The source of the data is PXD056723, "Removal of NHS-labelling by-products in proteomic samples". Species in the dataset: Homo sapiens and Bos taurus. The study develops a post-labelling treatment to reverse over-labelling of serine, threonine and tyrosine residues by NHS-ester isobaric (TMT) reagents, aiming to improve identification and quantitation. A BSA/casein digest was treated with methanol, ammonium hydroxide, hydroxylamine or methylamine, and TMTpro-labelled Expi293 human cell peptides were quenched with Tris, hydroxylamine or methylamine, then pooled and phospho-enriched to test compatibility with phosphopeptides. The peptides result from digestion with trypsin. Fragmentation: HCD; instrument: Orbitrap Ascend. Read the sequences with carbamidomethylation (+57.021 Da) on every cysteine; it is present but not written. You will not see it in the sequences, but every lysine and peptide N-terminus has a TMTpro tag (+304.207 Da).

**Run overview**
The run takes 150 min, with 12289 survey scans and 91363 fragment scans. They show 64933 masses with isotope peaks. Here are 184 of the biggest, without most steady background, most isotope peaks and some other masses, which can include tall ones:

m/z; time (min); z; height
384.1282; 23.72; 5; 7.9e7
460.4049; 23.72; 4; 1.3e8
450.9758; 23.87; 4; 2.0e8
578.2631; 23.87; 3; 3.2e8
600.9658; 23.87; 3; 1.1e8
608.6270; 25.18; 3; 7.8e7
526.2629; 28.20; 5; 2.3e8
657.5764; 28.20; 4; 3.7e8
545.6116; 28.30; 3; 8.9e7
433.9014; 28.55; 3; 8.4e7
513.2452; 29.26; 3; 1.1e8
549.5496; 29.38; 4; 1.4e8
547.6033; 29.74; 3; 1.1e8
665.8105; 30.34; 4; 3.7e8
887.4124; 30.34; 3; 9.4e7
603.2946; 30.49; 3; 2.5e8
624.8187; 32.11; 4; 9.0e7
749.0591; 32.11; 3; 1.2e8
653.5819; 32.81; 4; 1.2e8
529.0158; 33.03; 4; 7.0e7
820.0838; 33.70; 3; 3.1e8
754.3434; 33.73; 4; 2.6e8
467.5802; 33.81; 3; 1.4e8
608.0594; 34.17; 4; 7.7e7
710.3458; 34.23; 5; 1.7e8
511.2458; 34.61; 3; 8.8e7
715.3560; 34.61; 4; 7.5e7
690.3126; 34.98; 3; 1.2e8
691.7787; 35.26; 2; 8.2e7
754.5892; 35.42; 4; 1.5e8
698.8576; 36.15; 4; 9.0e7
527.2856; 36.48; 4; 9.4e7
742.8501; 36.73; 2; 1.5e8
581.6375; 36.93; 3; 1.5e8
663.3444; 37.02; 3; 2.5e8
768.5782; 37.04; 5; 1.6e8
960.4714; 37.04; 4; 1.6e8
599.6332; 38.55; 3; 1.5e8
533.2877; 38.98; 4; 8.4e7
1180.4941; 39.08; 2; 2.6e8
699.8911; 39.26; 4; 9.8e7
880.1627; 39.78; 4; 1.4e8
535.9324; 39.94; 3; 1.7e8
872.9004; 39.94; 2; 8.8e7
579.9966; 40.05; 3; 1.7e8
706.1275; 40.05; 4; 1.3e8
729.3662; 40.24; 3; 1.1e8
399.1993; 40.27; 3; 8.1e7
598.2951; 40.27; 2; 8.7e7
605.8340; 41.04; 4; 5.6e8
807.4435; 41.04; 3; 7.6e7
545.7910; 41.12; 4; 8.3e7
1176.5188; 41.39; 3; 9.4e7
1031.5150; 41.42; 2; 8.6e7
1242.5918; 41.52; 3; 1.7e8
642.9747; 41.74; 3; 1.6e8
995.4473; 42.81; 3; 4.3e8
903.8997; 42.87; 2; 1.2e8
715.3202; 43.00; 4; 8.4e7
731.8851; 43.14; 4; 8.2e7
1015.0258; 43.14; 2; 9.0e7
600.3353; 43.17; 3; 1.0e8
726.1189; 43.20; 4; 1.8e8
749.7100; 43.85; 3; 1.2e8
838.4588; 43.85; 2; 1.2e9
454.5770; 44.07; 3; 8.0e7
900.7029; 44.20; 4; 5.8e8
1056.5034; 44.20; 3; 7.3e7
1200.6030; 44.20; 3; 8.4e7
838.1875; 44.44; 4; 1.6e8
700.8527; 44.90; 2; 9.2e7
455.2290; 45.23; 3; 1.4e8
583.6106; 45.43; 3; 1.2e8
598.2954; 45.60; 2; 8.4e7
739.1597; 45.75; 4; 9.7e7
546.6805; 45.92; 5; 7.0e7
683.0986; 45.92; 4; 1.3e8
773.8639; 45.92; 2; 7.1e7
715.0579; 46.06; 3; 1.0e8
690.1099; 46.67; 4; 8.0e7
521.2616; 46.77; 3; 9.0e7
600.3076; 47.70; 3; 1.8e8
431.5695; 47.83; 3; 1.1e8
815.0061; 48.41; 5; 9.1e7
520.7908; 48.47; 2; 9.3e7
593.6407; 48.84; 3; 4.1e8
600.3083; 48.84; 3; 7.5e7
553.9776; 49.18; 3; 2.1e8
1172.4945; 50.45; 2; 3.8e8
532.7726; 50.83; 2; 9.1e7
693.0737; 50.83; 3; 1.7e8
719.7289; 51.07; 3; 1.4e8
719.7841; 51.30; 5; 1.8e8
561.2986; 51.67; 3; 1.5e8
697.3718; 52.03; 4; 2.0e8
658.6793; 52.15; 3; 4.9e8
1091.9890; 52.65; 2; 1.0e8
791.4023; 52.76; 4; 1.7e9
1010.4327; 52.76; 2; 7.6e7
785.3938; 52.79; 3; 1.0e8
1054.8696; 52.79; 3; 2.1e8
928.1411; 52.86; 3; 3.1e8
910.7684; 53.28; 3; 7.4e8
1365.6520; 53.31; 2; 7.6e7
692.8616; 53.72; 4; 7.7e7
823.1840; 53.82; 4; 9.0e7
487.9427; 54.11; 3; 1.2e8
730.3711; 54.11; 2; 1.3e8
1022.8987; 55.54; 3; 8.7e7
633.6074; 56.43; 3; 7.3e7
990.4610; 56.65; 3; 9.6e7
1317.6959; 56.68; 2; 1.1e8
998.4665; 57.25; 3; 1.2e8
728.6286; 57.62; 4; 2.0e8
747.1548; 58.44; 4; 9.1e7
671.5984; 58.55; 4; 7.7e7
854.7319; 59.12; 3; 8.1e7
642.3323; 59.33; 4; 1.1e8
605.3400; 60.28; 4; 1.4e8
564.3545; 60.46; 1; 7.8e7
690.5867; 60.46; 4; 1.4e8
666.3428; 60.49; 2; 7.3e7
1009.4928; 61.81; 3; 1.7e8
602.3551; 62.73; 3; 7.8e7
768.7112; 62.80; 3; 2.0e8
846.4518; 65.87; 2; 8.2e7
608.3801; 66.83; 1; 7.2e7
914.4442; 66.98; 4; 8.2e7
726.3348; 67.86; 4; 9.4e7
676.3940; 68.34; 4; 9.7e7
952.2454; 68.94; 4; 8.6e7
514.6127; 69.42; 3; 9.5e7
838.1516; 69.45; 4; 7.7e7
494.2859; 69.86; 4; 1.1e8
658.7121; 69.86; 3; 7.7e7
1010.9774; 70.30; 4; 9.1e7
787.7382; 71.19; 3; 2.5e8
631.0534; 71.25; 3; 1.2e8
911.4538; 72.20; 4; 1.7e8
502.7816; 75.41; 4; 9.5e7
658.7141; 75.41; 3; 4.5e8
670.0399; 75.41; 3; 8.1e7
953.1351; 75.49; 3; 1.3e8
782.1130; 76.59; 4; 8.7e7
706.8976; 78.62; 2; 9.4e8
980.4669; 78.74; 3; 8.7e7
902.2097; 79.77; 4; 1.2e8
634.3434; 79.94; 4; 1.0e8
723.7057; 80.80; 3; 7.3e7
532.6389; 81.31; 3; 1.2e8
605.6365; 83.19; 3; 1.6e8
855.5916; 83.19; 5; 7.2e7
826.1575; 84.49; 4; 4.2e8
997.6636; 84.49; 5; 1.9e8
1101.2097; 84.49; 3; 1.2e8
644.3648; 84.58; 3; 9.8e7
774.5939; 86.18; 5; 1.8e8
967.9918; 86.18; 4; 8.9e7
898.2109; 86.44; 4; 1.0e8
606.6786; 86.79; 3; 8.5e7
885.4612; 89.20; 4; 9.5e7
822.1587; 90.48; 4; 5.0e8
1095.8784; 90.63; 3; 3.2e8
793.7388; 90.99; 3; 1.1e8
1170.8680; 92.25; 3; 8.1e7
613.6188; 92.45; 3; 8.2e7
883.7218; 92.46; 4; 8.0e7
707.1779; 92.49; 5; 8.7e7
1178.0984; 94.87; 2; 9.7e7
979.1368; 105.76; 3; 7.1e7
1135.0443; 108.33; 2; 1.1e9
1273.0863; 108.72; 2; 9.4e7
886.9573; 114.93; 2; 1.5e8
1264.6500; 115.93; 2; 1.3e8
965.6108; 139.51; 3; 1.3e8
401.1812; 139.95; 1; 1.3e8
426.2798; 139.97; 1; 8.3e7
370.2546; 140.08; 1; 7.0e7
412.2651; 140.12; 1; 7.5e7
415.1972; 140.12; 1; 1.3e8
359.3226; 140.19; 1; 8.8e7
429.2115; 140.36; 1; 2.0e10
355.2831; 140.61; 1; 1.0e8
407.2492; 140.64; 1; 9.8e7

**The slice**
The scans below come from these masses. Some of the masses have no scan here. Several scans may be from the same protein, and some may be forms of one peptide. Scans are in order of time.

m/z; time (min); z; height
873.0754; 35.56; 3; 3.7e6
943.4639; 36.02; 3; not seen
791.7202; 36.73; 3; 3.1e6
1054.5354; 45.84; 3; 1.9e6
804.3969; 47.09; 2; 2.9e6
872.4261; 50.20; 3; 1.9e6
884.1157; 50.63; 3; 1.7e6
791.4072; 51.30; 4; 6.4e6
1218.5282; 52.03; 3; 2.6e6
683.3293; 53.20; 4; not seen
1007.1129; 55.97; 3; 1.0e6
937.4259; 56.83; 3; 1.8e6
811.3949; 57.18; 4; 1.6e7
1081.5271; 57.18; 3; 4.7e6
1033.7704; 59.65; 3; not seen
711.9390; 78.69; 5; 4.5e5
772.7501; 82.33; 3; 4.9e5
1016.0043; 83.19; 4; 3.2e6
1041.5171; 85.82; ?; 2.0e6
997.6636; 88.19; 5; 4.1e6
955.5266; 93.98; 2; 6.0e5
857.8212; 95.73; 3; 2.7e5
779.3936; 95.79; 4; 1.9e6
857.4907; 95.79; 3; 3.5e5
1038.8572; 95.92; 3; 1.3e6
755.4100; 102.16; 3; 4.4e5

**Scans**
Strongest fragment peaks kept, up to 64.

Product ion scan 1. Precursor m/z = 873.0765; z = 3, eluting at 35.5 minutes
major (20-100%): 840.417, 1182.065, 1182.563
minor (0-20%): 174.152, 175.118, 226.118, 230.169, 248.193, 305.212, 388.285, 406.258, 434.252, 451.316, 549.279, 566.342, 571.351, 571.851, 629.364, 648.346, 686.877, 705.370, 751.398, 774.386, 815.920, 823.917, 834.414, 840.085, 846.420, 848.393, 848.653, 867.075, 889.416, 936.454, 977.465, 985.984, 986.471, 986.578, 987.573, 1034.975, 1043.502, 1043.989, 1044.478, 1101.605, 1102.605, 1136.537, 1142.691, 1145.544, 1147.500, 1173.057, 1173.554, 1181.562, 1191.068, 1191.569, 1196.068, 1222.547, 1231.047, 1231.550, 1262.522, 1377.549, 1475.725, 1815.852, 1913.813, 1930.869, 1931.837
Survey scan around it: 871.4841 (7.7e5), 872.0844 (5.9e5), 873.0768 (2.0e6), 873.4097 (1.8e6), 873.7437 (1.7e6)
Explained peaks:
ion	m/z
y1 +K	451.316
y2 +D	566.342
y5 +SGK	1142.691
y5 2+	571.851
y6 2+ +D	629.364
y7 2+ +D	686.877
y8 2+ +E	751.398
y9 2+ +E	815.920
y13 2+	1034.975
b1 +E	434.252
b2 +D	549.279
b3 +V	648.346
b4 +G	705.370
y12-H3PO4 2+	936.454
y13-H3PO4 2+	985.984
y14-H3PO4 2+	1043.502
b5-H3PO4	774.386
b6-H3PO4	889.416
b8-H3PO4	1147.500
b9-H3PO4	1262.522
b10-H3PO4	1377.549
a1	406.258
precursor-H3PO4 3+	840.417
precursor-H2O 3+	867.075
whole tag	305.212
Peptide call: EDVGS[+79.9663]DEEDDSGKDK
Assignment confidence: very high
From: Heat shock protein HSP 90-beta (HSP90AB1, P08238) (or a close relative)

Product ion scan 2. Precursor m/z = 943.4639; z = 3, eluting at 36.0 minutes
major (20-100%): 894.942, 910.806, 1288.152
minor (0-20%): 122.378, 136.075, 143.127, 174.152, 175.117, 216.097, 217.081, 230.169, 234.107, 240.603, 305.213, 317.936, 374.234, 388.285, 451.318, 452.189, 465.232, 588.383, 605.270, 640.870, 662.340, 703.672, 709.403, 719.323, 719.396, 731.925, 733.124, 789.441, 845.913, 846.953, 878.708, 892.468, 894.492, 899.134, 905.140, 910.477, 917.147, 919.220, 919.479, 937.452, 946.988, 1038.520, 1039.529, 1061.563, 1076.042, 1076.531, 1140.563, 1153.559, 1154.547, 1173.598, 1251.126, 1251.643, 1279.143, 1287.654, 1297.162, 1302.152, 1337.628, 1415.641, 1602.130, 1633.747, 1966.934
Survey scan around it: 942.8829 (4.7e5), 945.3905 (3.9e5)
Explained peaks:
ion	m/z
y1 +K	451.318
y3 +EE	709.403
y6 +EAE	1038.520
y7 +D	1153.559
b3 +ERE	719.396
b5 2+ +KE	640.870
b7-H3PO4 2+	731.925
b8-H3PO4 2+	789.441
b9-H3PO4 2+	846.953
b11-H3PO4 2+	946.988
b13-H3PO4 2+	1076.042
b14-H3PO4 2+	1140.563
precursor-H3PO4 3+	910.806
precursor-H2O 3+	937.452
whole tag	305.213
y6 13C	1039.529
Peptide call: EREKEIS[+79.9663]DDEAEEEK
Assignment confidence: very high
From: Heat shock protein HSP 90-beta (HSP90AB1, P08238)

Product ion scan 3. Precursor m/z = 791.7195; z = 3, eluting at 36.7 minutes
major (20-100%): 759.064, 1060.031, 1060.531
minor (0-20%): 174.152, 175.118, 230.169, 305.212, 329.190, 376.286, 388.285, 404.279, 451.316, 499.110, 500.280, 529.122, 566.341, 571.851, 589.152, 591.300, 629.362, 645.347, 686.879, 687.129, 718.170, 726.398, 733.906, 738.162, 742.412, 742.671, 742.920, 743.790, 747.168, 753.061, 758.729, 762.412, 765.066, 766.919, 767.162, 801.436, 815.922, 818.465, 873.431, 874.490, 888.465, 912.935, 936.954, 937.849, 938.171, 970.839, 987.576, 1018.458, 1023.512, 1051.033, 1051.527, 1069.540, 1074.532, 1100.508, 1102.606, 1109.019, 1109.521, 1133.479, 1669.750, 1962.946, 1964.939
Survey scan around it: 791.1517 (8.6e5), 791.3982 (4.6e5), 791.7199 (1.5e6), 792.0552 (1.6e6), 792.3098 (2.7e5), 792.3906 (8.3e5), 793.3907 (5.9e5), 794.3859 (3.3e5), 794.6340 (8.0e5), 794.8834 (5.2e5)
Relative to scan 1, this peptide measures about 244.07 Da lighter. Shared peaks include that scan's y1, y2, y5 2+, y6 2+, y7 2+ and y9 2+. Shifted by that mass: that scan's b3 to 404.279 (b1 here).
Explained peaks:
ion	m/z
y1 +K	451.316
y2 +D	566.341
y5 2+ +SGK	571.851
y6 2+ +D	629.362
y7 2+ +D	686.879
y9 2+ +EE	815.922
y10 2+ +D	873.431
b1 +V	404.279
b4-H3PO4	645.347
b7-H3PO4	1018.458
b8-H3PO4	1133.479
b12-H3PO4 2+	912.935
a1	376.286
precursor-H3PO4 3+	759.064
whole tag	305.212
Peptide call: VGS[+79.9663]DEEDDSGKDK
Assignment confidence: very high
From: Heat shock protein HSP 90-beta (HSP90AB1, P08238) (or a close relative)

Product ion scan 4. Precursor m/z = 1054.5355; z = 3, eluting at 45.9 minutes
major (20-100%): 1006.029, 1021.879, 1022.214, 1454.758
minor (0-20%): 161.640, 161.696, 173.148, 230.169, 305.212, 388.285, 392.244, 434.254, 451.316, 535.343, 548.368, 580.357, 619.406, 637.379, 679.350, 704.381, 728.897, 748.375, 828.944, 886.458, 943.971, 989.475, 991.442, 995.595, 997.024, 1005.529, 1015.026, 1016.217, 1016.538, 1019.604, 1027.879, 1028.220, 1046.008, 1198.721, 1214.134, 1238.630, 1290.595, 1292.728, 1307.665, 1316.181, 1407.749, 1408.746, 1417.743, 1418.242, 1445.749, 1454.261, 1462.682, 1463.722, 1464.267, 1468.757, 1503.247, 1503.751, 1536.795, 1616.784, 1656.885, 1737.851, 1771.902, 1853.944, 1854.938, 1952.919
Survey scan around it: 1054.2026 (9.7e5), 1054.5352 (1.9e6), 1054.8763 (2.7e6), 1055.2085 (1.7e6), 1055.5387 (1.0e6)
Explained peaks:
ion	m/z
y1 +K	451.316
y2 +E	580.357
y3 +G	637.379
y4 2+ +K	535.343
y5 +E	1198.721
y9	1656.885
y9 2+	828.944
y10 +D	1771.902
y10 2+	886.458
y11 2+ +D	943.971
b1 +E	434.254
b3 +KE	995.595
b6-H3PO4	1292.728
b7-H3PO4	1407.749
b7-H3PO4 2+	704.381
b8-H3PO4	1536.795
b13-H3PO4 2+	1214.134
precursor-H3PO4 3+	1021.879
whole tag	305.212
precursor-H3PO4 3+ 13C	1022.214
b7-H3PO4 13C	1408.746
Peptide call: EKEIS[+79.9663]DDEAEEEKGEK
Assignment confidence: very high
From: Heat shock protein HSP 90-beta (HSP90AB1, P08238)

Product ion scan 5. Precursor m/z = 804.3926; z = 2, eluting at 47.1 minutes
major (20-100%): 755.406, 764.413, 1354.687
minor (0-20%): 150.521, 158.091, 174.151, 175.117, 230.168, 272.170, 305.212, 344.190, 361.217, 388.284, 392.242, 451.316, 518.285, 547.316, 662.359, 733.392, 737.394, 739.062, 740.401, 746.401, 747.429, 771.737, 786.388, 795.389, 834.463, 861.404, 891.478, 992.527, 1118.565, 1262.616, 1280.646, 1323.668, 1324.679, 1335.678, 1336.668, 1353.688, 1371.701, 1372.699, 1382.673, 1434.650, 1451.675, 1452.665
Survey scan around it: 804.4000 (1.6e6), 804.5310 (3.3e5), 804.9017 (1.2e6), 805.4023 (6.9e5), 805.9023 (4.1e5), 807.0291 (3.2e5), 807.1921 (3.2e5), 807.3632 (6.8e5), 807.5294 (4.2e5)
Explained peaks:
ion	m/z
y1 +R	175.117
y3 +SV	361.217
y5 +SV	547.316
y7 +SL	747.429
y8 +S	834.463
y9 +G	891.478
y10 +T	992.527
b1 +S	392.242
y1-NH3	158.091
y3-NH3	344.190
y12-H3PO4	1118.565
b3-H3PO4	518.285
precursor-H3PO4 2+	755.406
precursor-H2O 2+	795.389
whole tag	305.212
Peptide call: SGS[+79.9663]TGSSLSVSVR
Assignment confidence: very high
From: Brefeldin A-inhibited guanine nucleotide-exchange protein 3 (ARFGEF3, Q5TH69)

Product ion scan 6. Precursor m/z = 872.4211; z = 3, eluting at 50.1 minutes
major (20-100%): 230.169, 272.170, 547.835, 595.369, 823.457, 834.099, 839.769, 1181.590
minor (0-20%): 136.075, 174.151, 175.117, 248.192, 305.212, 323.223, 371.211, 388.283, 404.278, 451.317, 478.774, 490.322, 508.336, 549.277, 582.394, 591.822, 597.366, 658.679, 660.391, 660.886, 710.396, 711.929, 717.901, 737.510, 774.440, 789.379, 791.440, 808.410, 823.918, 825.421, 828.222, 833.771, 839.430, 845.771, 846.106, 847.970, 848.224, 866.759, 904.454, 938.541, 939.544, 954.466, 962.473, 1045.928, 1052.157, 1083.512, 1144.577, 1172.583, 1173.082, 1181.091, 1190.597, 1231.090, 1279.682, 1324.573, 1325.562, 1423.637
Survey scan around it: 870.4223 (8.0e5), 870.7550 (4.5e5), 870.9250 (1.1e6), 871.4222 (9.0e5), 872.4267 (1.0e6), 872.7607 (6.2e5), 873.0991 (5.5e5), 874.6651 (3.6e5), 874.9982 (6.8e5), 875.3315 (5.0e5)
Explained peaks:
ion	m/z
y1 +K	451.317
y2 +G	508.336
y3 +S	595.369
y4 +D	710.396
y5 +D	825.421
y6 +E	954.466
y7 +E	1083.512
b1 +K	737.510
b3 2+ +IE	490.322
b4 2+ +D	547.835
b5 2+ +V	597.366
y10-H3PO4	1324.573
y11-H3PO4	1423.637
b7-H3PO4 2+	660.391
b8-H3PO4 2+	717.901
b11-H3PO4 2+	904.454
precursor-H3PO4 3+	839.769
precursor-NH3 3+	866.759
whole tag	305.212
Peptide call: KIEDVGS[+79.9663]DEEDDSGK
Assignment confidence: very high
From: Heat shock protein HSP 90-beta (HSP90AB1, P08238) (or a close relative)

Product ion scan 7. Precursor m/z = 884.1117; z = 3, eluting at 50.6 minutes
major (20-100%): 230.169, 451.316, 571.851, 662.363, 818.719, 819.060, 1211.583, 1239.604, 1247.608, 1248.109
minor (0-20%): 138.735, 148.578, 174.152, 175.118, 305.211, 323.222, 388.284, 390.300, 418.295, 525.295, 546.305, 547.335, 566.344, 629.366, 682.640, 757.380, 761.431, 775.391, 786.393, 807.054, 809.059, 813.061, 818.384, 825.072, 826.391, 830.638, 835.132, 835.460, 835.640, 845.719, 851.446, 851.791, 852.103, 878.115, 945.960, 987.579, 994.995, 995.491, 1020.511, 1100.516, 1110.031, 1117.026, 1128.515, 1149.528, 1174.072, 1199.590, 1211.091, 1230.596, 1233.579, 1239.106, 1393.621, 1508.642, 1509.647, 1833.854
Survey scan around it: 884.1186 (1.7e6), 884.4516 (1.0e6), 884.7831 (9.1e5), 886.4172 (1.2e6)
Relative to scan 1, the neutral mass is about 33.11 Da heavier. The peaks in common include scan 1's y1, y2, y5 2+ and y6 2+.
Explained peaks:
ion	m/z
y1 +K	451.316
y2 +D	566.344
y5 2+ +SGK	571.851
y6 2+ +D	629.366
y13 2+	994.995
y15 2+ +ED	1117.026
b1 +I	418.295
b2 +E	547.335
b3 +D	662.363
b4 +V	761.431
b7 +GSD	1020.511
b10 +EED	1393.621
b11 +D	1508.642
b15 2+	1100.516
a1	390.300
precursor-H2O 3+	878.115
whole tag	305.211
y13 2+ 13C	995.491
b11 13C	1509.647
Peptide call: IEDVGSDEEDDSGKDK
Assignment confidence: very high
From: Heat shock protein HSP 90-beta (HSP90AB1, P08238) (or a close relative)

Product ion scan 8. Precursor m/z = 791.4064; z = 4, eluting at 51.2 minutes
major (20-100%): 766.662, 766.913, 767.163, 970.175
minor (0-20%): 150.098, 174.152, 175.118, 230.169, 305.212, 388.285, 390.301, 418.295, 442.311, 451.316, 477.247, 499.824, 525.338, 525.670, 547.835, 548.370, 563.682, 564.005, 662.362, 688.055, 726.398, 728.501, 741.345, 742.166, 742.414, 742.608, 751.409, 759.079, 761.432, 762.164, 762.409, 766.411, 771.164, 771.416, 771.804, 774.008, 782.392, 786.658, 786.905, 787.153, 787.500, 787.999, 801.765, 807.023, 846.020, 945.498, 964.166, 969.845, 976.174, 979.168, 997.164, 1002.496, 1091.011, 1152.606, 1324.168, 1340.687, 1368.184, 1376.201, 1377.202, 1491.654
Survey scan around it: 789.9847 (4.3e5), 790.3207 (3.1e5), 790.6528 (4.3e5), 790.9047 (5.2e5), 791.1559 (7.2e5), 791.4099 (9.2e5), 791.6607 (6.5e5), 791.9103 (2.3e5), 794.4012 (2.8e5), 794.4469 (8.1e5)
Relative to scan 7, this peptide measures about 512.28 Da heavier. The peaks in common include scan 7's b1, b3, b4 and y1.
Explained peaks:
ion	m/z
y1 +K	451.316
y2 2+ +K	442.311
y3 2+ +D	499.824
y6 2+ +SGK	787.999
y6 3+	525.670
y7 3+ +D	564.005
y12 3+	782.392
b1 +I	418.295
b3 +ED	662.362
b4 +V	761.432
y13-H3PO4 2+	1152.606
y16-H3PO4 2+	1324.168
b7-H3PO4	1002.496
a1	390.301
precursor-H3PO4 4+	766.913
precursor-H2O 4+	786.905
precursor-NH3 4+	787.153
whole tag	305.212
precursor-H3PO4 4+ 13C	767.163
Peptide call: IEDVGS[+79.9663]DEEDDSGKDKK
Assignment confidence: very high
From: Heat shock protein HSP 90-beta (HSP90AB1, P08238) (or a close relative)

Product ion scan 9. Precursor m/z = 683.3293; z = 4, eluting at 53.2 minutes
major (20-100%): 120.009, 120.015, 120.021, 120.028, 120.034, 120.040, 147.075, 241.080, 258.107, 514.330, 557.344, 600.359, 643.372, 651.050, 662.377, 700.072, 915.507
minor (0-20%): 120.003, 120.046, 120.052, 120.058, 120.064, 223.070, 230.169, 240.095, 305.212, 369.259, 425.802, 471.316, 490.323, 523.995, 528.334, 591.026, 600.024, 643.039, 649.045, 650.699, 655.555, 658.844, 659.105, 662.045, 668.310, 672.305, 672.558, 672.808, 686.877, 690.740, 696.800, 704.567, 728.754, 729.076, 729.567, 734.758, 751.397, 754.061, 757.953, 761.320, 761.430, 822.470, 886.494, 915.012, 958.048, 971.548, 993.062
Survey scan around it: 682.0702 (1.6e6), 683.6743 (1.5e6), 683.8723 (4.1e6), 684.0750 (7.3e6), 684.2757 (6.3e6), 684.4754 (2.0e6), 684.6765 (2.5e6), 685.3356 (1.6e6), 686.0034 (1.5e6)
Against scan 1, this peptide measures about 113.08 Da heavier. Shared peaks include scan 1's y7 2+ and y8 2+. Moved by the same mass: scan 1's b3 to 761.430 (b4 here).
Explained peaks:
ion	m/z
y4 2+	528.334
y7 2+ +DDS	686.877
y8 2+ +E	751.397
b4	761.430
whole tag	305.212
Peptide call: IEDVGS[+79.9663]DEEDDSGKDK
Assignment confidence: high
From: Heat shock protein HSP 90-beta (HSP90AB1, P08238) (or a close relative)

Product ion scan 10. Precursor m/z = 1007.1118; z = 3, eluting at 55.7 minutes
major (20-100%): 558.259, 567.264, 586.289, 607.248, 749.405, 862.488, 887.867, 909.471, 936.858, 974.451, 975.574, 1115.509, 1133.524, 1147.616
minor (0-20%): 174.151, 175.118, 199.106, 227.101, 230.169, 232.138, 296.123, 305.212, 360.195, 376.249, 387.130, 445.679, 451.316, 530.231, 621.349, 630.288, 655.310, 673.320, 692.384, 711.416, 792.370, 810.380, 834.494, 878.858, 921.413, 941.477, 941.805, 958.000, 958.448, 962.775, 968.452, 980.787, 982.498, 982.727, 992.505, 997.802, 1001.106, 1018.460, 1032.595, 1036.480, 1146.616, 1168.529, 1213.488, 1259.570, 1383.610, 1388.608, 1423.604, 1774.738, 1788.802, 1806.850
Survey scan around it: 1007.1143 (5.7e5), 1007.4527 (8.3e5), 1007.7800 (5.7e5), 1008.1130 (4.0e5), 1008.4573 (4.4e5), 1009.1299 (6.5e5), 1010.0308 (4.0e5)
Explained peaks:
ion	m/z
y1 +R	175.118
y2 +G	232.138
y3 +Q	360.195
y5 +PE	586.289
y6 +S	673.320
y7 +H	810.380
y9 +PE	1036.480
y10 +P	1133.524
y10 2+	567.264
y16 2+	936.858
b1 +A	376.249
b4 +TGS	621.349
b5 +A	692.384
b6 +G	749.405
b7 +L	862.488
b8 +L	975.574
b9 +G	1032.595
b10 +D	1147.616
y6-H2O	655.310
y7-H2O	792.370
y8-H2O	921.413
y9-H2O	1018.460
y10-H2O	1115.509
y10-H2O 2+	558.259
y12-H3PO4	1259.570
y12-H3PO4 2+	630.288
y13-H3PO4	1388.608
y16-H3PO4	1774.738
y16-H3PO4 2+	887.867
b21-H3PO4 2+	1168.529
a7	834.494
precursor-H3PO4 3+	974.451
precursor-H2O 3+	1001.106
int(PE-CO)	199.106
int(PE)	227.101
int(PEC)	387.130
whole tag	305.212
Peptide call: ATGSAGLLGDPECEGS[+79.9663]PPEHSPEQGR
Assignment confidence: low
Close rivals: ATGSAGLLGDPECEGSPPEHS[+79.9663]PEQGR - low
These differ only in where the modification sits.
From: Brefeldin A-inhibited guanine nucleotide-exchange protein 3 (ARFGEF3, Q5TH69)

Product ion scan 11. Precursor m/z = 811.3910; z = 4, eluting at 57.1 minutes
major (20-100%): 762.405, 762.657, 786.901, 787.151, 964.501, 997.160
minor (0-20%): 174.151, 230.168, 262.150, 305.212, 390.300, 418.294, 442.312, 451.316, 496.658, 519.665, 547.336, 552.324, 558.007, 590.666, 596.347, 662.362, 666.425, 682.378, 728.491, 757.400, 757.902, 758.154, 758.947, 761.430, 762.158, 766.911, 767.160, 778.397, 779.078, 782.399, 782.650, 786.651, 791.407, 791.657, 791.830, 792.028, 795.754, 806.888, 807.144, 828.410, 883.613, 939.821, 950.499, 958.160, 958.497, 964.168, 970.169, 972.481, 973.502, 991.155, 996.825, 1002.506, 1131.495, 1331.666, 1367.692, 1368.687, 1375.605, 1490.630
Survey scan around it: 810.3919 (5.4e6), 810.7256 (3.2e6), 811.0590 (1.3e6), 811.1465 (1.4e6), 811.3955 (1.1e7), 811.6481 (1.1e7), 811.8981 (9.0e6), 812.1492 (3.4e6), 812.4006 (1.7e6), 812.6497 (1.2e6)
Relative to scan 8, the neutral mass is about 79.94 Da heavier. Recurring here: scan 8's b1, b3, b4, y1 and y2 2+. Moved by the same mass, divided by the ion's charge: scan 8's y6 3+ to 552.324, y7 3+ to 590.666.
Explained peaks:
ion	m/z
y1 +K	451.316
y2 +K	883.613
y2 2+	442.312
y5 3+ +GKD	496.658
y6 3+ +S[+79.9663]	552.324
y7 3+ +D	590.666
b1 +I	418.294
b2 +E	547.336
b3 +D	662.362
b4 +V	761.430
b7-H3PO4	1002.506
b10-H3PO4	1375.605
b11-H3PO4	1490.630
b15-H3PO4 2+	1131.495
a1	390.300
precursor-H3PO4 4+	786.901
precursor-H2O 4+	806.888
precursor-NH3 4+	807.144
whole tag	305.212
precursor-H3PO4 4+ 13C	787.151
Peptide call: IEDVGS[+79.9663]DEEDDS[+79.9663]GKDKK
Assignment confidence: very high
From: Heat shock protein HSP 90-beta (HSP90AB1, P08238) (or a close relative)

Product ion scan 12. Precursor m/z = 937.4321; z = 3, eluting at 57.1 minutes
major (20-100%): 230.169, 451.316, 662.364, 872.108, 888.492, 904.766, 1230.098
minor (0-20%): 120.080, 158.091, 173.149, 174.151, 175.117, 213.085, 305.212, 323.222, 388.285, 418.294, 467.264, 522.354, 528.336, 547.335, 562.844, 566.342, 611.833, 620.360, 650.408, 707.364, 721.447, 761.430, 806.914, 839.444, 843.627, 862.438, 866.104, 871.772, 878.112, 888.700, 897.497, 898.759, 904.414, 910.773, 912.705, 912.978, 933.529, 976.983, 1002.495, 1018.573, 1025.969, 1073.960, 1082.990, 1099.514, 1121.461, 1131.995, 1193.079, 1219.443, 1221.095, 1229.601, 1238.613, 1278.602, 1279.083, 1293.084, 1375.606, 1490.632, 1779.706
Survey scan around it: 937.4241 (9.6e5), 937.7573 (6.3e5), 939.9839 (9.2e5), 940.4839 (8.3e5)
Relative to scan 7, this peptide measures about 159.96 Da heavier. Recurring here: that scan's b1, b2, b3, b4, y1 and y2.
Explained peaks:
ion	m/z
y1 +K	451.316
y2 +D	566.342
y4 2+ +GK	528.336
y5 2+ +S[+79.9663]	611.833
b1 +I	418.294
b2 +E	547.335
b3 +D	662.364
b4 +V	761.430
y5-H3PO4 2+	562.844
y6-H3PO4 2+	620.360
y9-H3PO4 2+	806.914
y10-H2O 2+	904.414
y13-H3PO4 2+	1025.969
b7-H3PO4	1002.495
b10-H3PO4	1375.606
b11-H3PO4	1490.632
precursor-H3PO4 3+	904.766
whole tag	305.212
Peptide call: IEDVGS[+79.9663]DEEDDS[+79.9663]GKDK
Assignment confidence: very high
From: Heat shock protein HSP 90-beta (HSP90AB1, P08238) (or a close relative)

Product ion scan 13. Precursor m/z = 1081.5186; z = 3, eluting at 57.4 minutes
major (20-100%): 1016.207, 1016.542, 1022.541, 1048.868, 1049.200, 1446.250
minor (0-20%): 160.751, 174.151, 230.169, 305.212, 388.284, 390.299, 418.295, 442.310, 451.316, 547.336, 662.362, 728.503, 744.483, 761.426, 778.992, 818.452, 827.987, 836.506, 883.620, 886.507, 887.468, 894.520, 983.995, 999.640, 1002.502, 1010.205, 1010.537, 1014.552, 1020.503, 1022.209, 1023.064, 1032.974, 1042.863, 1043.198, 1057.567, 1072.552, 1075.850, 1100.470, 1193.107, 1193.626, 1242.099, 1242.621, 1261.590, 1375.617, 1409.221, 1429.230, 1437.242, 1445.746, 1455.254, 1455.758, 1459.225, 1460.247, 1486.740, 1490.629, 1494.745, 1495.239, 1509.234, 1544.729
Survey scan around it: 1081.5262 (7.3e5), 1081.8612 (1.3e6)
Same neutral mass as scan 11, in a different charge state and at about the same time. Shared peaks include that scan's b1, b2, b3, b4, y1, y2 and y2 2+.
Explained peaks:
ion	m/z
y1 +K	451.316
y2 +K	883.620
y2 2+	442.310
y5 2+ +GKD	744.483
y6 2+ +S[+79.9663]	827.987
b1 +I	418.295
b2 +E	547.336
b3 +D	662.362
b4 +V	761.426
b5 +G	818.452
b7 +S[+79.9663]D	1100.470
y6-H3PO4 2+	778.992
y7-H3PO4 2+	836.506
y10-H3PO4 2+	1023.064
b6-H3PO4	887.468
b7-H3PO4	1002.502
b10-H3PO4	1375.617
b11-H3PO4	1490.629
a1	390.299
precursor-H3PO4 3+	1048.868
precursor-NH3 3+	1075.850
whole tag	305.212
precursor-H3PO4 3+ 13C	1049.200
Peptide call: IEDVGS[+79.9663]DEEDDS[+79.9663]GKDKK
Assignment confidence: very high
From: Heat shock protein HSP 90-beta (HSP90AB1, P08238) (or a close relative)

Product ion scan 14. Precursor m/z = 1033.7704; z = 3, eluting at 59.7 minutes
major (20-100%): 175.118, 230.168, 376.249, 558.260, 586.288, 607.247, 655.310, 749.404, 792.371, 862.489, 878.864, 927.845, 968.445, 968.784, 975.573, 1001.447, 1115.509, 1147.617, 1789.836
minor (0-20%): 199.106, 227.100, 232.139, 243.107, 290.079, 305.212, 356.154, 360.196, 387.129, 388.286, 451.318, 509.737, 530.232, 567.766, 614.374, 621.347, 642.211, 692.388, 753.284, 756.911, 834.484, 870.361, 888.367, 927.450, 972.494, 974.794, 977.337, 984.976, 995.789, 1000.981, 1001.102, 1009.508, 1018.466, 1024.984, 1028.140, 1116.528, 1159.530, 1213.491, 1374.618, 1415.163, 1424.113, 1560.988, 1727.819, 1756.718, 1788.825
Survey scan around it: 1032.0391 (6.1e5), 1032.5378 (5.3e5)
Explained peaks:
ion	m/z
y1 +R	175.118
y2 +G	232.139
y3 +Q	360.196
y5 +PE	586.288
y6 +S[+79.9663]	753.284
y10	1213.491
y10 2+	607.247
b1 +A	376.249
b4 +TGS	621.347
b5 +A	692.388
b6 +G	749.404
b7 +L	862.489
b8 +L	975.573
b10 +GD	1147.617
y6-H3PO4	655.310
y7-H3PO4	792.371
y9-H3PO4	1018.466
y9-H3PO4 2+	509.737
y10-H3PO4	1115.509
y10-H3PO4 2+	558.260
y16-H3PO4 2+	927.845
b16-H3PO4	1788.825
precursor-H3PO4 3+	1001.102
int(PE-CO)	199.106
int(PE)	227.100
int(EC)	290.079
int(PEC)	387.129
whole tag	305.212
Peptide call: ATGSAGLLGDPECEGS[+79.9663]PPEHS[+79.9663]PEQGR
Assignment confidence: very high
From: Brefeldin A-inhibited guanine nucleotide-exchange protein 3 (ARFGEF3, Q5TH69)

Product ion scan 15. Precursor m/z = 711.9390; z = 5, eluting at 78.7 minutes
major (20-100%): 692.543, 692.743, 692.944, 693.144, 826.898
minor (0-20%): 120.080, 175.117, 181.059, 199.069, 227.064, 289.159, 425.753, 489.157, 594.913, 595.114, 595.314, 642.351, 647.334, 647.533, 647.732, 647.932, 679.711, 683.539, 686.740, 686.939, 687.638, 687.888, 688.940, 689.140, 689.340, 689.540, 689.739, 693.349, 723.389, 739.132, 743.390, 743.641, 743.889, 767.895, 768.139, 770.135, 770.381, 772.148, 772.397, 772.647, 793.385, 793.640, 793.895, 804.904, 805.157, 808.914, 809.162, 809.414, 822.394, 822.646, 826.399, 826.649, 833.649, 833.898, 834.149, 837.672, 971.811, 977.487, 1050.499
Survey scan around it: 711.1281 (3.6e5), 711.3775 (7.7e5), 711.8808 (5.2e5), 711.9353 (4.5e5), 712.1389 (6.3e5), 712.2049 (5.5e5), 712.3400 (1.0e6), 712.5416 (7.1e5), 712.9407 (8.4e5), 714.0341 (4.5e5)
Explained peaks: no ion series assigned
Peptide call: no peptide assigned

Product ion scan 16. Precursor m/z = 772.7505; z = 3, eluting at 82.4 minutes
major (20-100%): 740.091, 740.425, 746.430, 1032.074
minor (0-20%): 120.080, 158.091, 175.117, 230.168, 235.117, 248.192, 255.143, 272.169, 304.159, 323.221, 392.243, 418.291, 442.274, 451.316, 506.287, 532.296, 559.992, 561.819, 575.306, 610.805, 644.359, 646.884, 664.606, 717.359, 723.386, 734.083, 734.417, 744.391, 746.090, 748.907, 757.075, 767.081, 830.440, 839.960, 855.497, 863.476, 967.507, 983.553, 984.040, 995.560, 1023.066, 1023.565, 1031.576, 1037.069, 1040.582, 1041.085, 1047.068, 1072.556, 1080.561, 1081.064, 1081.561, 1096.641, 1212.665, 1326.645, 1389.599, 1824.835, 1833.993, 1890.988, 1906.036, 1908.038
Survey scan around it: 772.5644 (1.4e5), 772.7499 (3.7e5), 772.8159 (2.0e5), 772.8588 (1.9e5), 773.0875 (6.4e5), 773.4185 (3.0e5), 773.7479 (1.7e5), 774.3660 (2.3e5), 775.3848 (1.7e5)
Explained peaks:
ion	m/z
y1 +R	175.117
y2 +P	272.169
y4 +GL	442.274
y8	855.497
y9 +Q	983.553
y10 +I	1096.641
b1 +S	392.243
b2 +N	506.287
b5 2+ +S[+79.9663]KD	610.805
y1-NH3	158.091
y2-NH3	255.143
b3-H3PO4	575.306
b5-H3PO4 2+	561.819
precursor-H3PO4 3+	740.091
precursor-NH3 3+	767.081
precursor-H3PO4 3+ 13C	740.425
Peptide call: SNS[+79.9663]KDIQNLSVGLPR
Assignment confidence: very high
From: Cyclin-dependent kinase-like 5 (CDKL5, O76039)

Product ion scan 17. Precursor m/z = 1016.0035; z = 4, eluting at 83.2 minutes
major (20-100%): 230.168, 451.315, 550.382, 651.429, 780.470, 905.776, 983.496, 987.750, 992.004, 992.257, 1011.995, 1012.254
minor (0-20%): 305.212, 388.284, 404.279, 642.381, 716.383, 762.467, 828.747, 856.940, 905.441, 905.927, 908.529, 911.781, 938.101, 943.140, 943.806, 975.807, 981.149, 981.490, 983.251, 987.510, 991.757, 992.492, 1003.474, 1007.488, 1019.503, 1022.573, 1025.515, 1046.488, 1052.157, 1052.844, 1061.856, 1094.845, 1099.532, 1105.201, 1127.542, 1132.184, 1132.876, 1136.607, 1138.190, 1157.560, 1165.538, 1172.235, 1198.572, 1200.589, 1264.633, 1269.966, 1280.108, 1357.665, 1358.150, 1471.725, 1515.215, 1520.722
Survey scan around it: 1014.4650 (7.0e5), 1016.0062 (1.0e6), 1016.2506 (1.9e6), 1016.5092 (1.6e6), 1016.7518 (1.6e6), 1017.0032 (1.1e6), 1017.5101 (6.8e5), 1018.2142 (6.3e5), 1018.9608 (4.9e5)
Explained peaks:
ion	m/z
y1 +K	451.315
y2 +V	550.382
y3 +T	651.429
y4 +E	780.470
y5 +Q	908.529
y6 +N	1022.573
y7 +N	1136.607
b1 +V	404.279
b19 3+	938.101
y4-H2O	762.467
b4-H3PO4	716.383
b12-H3PO4 2+	992.004
b19-H3PO4 2+	1357.665
whole tag	305.212
Peptide call: VNS[+79.9663]EGEFDKDRDSISETVDLNNQETVK
Assignment confidence: high
From: Ubiquitin carboxyl-terminal hydrolase 33 (USP33, Q8TEY7)

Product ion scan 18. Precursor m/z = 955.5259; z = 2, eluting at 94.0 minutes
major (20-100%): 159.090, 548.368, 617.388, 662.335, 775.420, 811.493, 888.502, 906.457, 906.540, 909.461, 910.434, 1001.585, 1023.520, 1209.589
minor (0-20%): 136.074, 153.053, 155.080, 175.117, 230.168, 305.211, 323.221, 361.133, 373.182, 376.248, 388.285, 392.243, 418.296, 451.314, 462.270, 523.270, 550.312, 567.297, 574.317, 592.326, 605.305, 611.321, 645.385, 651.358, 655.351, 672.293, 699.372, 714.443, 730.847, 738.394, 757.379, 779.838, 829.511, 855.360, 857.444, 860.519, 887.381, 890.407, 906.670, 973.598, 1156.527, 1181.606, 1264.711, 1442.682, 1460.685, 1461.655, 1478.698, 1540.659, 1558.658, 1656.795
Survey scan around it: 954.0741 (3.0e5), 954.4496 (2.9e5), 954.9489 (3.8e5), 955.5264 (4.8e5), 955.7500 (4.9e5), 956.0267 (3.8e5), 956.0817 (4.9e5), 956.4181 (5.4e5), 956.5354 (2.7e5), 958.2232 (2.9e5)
Explained peaks:
ion	m/z
y1 +K	451.314
y2 +P	548.368
y5 +PPS[+79.9663]	909.461
b1 +A	376.248
b5	662.335
b6 +L	775.420
b7 +L	888.502
b8 +L	1001.585
y3-H3PO4	617.388
y4-H3PO4	714.443
y5-H3PO4	811.493
b11-H3PO4	1264.711
precursor-H3PO4 2+	906.540
whole tag	305.211
Peptide call: AGGGDLLLPPS[+79.9663]PK
Assignment confidence: very high
From: Brefeldin A-inhibited guanine nucleotide-exchange protein 3 (ARFGEF3, Q5TH69)

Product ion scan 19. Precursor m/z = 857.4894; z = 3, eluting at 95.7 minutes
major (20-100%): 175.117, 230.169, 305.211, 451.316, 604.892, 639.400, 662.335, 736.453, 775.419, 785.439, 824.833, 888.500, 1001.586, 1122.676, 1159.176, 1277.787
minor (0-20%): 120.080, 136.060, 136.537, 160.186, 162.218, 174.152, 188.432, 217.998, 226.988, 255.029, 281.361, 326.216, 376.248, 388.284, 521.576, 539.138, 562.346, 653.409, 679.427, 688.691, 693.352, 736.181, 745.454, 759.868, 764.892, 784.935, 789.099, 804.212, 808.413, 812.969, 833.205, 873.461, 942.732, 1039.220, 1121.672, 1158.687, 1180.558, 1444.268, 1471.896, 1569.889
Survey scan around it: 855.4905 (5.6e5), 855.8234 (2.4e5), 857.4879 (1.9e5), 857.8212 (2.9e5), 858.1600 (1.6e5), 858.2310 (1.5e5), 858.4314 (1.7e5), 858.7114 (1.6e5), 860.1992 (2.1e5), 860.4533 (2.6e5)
Relative to scan 18, this peptide measures about 660.41 Da heavier. The peaks in common include scan 18's b1, b5, b6, b7, b8 and y1. Moved by the same mass: scan 18's y5 to 1569.889 (y8 here).
Explained peaks:
ion	m/z
y1 +K	451.316
y3 +VE	679.427
y5 2+ +PK	604.892
y8 +PPS[+79.9663]	1569.889
y8 2+	785.439
b1 +A	376.248
b5	662.335
b6 +L	775.419
b7 +L	888.500
b8 +L	1001.586
y2-H2O	562.346
y6-H3PO4	1277.787
y6-H3PO4 2+	639.400
y8-H3PO4	1471.896
y8-H3PO4 2+	736.453
precursor-H3PO4 3+	824.833
whole tag	305.211
Peptide call: AGGGDLLLPPS[+79.9663]PKVEK
Assignment confidence: very high
From: Brefeldin A-inhibited guanine nucleotide-exchange protein 3 (ARFGEF3, Q5TH69)

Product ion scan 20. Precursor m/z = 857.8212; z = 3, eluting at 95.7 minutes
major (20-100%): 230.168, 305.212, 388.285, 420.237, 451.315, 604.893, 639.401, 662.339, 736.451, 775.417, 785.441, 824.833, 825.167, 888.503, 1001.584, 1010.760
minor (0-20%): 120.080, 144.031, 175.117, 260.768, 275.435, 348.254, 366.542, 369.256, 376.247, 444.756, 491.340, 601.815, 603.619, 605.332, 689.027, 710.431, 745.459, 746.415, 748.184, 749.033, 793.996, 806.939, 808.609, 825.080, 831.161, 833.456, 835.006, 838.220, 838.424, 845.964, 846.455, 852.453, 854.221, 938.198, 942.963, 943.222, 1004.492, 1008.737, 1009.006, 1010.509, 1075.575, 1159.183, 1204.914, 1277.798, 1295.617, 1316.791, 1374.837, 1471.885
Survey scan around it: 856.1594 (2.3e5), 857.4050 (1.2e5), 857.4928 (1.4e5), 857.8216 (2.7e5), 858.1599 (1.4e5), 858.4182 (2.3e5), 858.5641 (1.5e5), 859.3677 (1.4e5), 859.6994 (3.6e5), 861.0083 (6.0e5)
Explained peaks:
ion	m/z
y1 +K	451.315
y5 2+	604.893
y8 2+ +PPS[+79.9663]	785.441
b1 +A	376.247
b5	662.339
b6 +L	775.417
b7 +L	888.503
b8 +L	1001.584
y6-H3PO4	1277.798
y6-H3PO4 2+	639.401
y7-H3PO4	1374.837
y8-H3PO4 2+	736.451
a1	348.254
precursor-H3PO4 3+	824.833
whole tag	305.212
precursor-H3PO4 3+ 13C	825.167
Peptide call: AGGGDLLLPPS[+79.9663]PKVEK as its M+1 isotope
Assignment confidence: very high
From: Brefeldin A-inhibited guanine nucleotide-exchange protein 3 (ARFGEF3, Q5TH69)

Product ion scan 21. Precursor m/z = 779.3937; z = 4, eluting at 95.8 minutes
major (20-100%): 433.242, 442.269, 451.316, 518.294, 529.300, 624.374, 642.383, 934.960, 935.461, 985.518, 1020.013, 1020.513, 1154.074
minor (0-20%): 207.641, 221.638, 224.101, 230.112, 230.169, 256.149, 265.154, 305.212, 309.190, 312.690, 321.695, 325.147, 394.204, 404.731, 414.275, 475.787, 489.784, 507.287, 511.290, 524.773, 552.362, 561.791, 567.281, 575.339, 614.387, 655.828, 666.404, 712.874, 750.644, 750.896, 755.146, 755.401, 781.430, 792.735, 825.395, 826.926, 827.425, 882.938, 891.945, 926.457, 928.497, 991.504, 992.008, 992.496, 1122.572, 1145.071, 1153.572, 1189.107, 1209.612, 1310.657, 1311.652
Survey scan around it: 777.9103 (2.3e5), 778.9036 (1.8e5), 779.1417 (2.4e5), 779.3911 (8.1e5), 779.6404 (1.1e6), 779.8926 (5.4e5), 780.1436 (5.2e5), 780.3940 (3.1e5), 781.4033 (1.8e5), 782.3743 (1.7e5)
Explained peaks:
ion	m/z
y1 +K	451.316
y2 +T	552.362
y3 +N	666.404
y4 +D	781.430
y5 +F	928.497
y6 +G	985.518
y7 +H	1122.572
y7 2+	561.791
y8 +S	1209.612
y9 +T	1310.657
y9 2+	655.828
y12 2+ +TQI	826.926
y14 2+ +SE	934.960
y15 2+ +L	991.504
y16 2+ +G	1020.013
b1 +H	442.269
b1 2+	221.638
b2 +S	529.300
b2 2+	265.154
b3 +L	642.383
b3 2+	321.695
b8 2+	567.281
y13-NH3 2+	882.938
b2-H2O	511.290
b2-H2O 2+	256.149
b3-H2O	624.374
b3-H2O 2+	312.690
b5-H3PO4 2+	404.731
b6-H3PO4 2+	433.242
b7-H3PO4 2+	489.784
b8-H3PO4 2+	518.294
a1	414.275
a3	614.387
int(TQ)	230.112
whole tag	305.212
y12 2+ 13C	827.425
y14 2+ 13C	935.461
y15 2+ 13C	992.008
y16 2+ 13C	1020.513
y9 13C	1311.652
Peptide call: HSLPS[+79.9663]GLGLSETQITSHGFDNTK
Assignment confidence: very high
From: Arfaptin-1 (ARFIP1, P53367)

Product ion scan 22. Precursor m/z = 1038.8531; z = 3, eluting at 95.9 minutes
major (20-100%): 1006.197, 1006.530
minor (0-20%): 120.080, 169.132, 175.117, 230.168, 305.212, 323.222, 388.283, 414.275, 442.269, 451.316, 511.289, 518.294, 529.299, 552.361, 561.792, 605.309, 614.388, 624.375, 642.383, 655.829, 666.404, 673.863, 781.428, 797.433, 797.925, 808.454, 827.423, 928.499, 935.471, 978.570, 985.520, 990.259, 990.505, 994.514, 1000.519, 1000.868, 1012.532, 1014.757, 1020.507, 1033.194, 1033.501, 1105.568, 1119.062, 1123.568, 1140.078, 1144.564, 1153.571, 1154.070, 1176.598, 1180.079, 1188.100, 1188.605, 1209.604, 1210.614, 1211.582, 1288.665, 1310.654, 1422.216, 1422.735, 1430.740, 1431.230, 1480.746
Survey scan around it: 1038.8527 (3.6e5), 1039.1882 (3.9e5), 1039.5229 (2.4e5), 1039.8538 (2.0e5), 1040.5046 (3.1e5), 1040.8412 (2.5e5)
The same neutral mass as scan 21, in a different charge state and at about the same time. Recurring here: that scan's y3, y4, y5, y6, y7 2+, y8, y9 and y9 2+.
Explained peaks:
ion	m/z
y1 +K	451.316
y2 +T	552.361
y3 +N	666.404
y4 +D	781.428
y5 +F	928.499
y6 +G	985.520
y7 2+ +H	561.792
y8 +S	1209.604
y8 2+	605.309
y9 +T	1310.654
y9 2+	655.829
b1 +H	442.269
b2 +S	529.299
b3 +L	642.383
y20-H3PO4 2+	1188.100
b2-H2O	511.289
b3-H2O	624.375
b5-H3PO4	808.454
b7-H3PO4	978.570
b8-H3PO4 2+	518.294
b13-H3PO4 2+	797.433
a1	414.275
a3	614.388
precursor-H3PO4 3+	1006.197
Imm-F	120.080
whole tag	305.212
precursor-H3PO4 3+ 13C	1006.530
y20-H3PO4 2+ 13C	1188.605
y8 13C	1210.614
Peptide call: HSLPS[+79.9663]GLGLSETQITSHGFDNTK
Assignment confidence: high
From: Arfaptin-1 (ARFIP1, P53367)

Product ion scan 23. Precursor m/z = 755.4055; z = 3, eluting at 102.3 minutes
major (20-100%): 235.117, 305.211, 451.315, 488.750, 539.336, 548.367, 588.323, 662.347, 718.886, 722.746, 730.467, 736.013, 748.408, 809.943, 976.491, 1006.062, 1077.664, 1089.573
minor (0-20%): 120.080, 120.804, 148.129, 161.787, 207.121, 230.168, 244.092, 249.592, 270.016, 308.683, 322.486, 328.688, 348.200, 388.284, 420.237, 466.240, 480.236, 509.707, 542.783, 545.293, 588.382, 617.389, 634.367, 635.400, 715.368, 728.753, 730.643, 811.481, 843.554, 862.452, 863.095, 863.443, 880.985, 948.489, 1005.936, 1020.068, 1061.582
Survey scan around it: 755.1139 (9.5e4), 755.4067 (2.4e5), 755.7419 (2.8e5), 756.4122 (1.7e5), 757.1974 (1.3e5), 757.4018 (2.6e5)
Explained peaks:
ion	m/z
y1 +K	451.315
y2 +P	548.367
y3 +S[+79.9663]	715.368
y7 2+	588.323
b1 +D	420.237
b3 +LT	634.367
b4 +N	748.408
b5 +N	862.452
b6 +N	976.491
b7 +I	1089.573
b9 2+ +PH	662.347
b10 2+ +L	718.886
y3-H3PO4	617.389
y4-H3PO4	730.467
y5-H3PO4	843.554
y7-H3PO4	1077.664
y7-H3PO4 2+	539.336
b12-H3PO4 2+	809.943
a7	1061.582
precursor-H3PO4 3+	722.746
int(PH-CO)	207.121
int(PH)	235.117
int(IPH)	348.200
whole tag	305.211
Peptide call: DLTNNNIPHLLS[+79.9663]PK
Assignment confidence: very high
From: Cyclin-dependent kinase-like 5 (CDKL5, O76039)

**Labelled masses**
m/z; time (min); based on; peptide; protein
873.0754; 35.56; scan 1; EDVGS[+79.9663]DEEDDSGKDK; HSP90AB1 (or a close relative)
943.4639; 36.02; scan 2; EREKEIS[+79.9663]DDEAEEEK; HSP90AB1
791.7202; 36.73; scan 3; VGS[+79.9663]DEEDDSGKDK; HSP90AB1 (or a close relative)
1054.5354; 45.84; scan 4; EKEIS[+79.9663]DDEAEEEKGEK; HSP90AB1
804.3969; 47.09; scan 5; SGS[+79.9663]TGSSLSVSVR; ARFGEF3
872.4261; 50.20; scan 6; KIEDVGS[+79.9663]DEEDDSGK; HSP90AB1 (or a close relative)
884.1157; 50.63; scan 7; IEDVGSDEEDDSGKDK; HSP90AB1 (or a close relative)
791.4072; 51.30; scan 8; IEDVGS[+79.9663]DEEDDSGKDKK; HSP90AB1 (or a close relative)
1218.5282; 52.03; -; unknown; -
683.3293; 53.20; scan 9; IEDVGS[+79.9663]DEEDDSGKDK; HSP90AB1 (or a close relative)
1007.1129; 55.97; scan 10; ATGSAGLLGDPECEGS[+79.9663]PPEHSPEQGR (site uncertain); ARFGEF3
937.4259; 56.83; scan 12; IEDVGS[+79.9663]DEEDDS[+79.9663]GKDK; HSP90AB1 (or a close relative)
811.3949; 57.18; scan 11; IEDVGS[+79.9663]DEEDDS[+79.9663]GKDKK; HSP90AB1 (or a close relative)
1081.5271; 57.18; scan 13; IEDVGS[+79.9663]DEEDDS[+79.9663]GKDKK; HSP90AB1 (or a close relative)
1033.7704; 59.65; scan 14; ATGSAGLLGDPECEGS[+79.9663]PPEHS[+79.9663]PEQGR; ARFGEF3
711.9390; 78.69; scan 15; unknown; -
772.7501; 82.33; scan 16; SNS[+79.9663]KDIQNLSVGLPR; CDKL5
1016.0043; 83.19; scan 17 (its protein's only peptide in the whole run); VNS[+79.9663]EGEFDKDRDSISETVDLNNQETVK; USP33 (rests on one peptide)
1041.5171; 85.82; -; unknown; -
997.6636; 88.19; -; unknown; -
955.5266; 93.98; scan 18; AGGGDLLLPPS[+79.9663]PK; ARFGEF3
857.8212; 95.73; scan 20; AGGGDLLLPPS[+79.9663]PKVEK as its M+1 isotope; ARFGEF3
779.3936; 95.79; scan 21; HSLPS[+79.9663]GLGLSETQITSHGFDNTK; ARFIP1
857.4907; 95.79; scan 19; AGGGDLLLPPS[+79.9663]PKVEK; ARFGEF3
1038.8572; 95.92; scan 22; HSLPS[+79.9663]GLGLSETQITSHGFDNTK; ARFIP1
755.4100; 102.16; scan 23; DLTNNNIPHLLS[+79.9663]PK; CDKL5

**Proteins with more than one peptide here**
- Scans 1, 2, 3, 4, 6, 7, 8, 9, 11, 12 and 13: 7 peptides of Heat shock protein HSP 90-beta (HSP90AB1, P08238). These scans cover residues 220-237 and 249-266 of its 724 residues. 5 of the peptides could also come from a close relative.
- Scans 5, 10, 14, 18, 19 and 20: 4 peptides of Brefeldin A-inhibited guanine nucleotide-exchange protein 3 (ARFGEF3, Q5TH69). These scans cover residues 1046-1071, 1981-1996 and 2095-2107 of its 2177 residues.
- Scans 16 and 23: 2 peptides of Cyclin-dependent kinase-like 5 (CDKL5, O76039). These scans cover residues 341-355 and 396-409 of its 960 residues.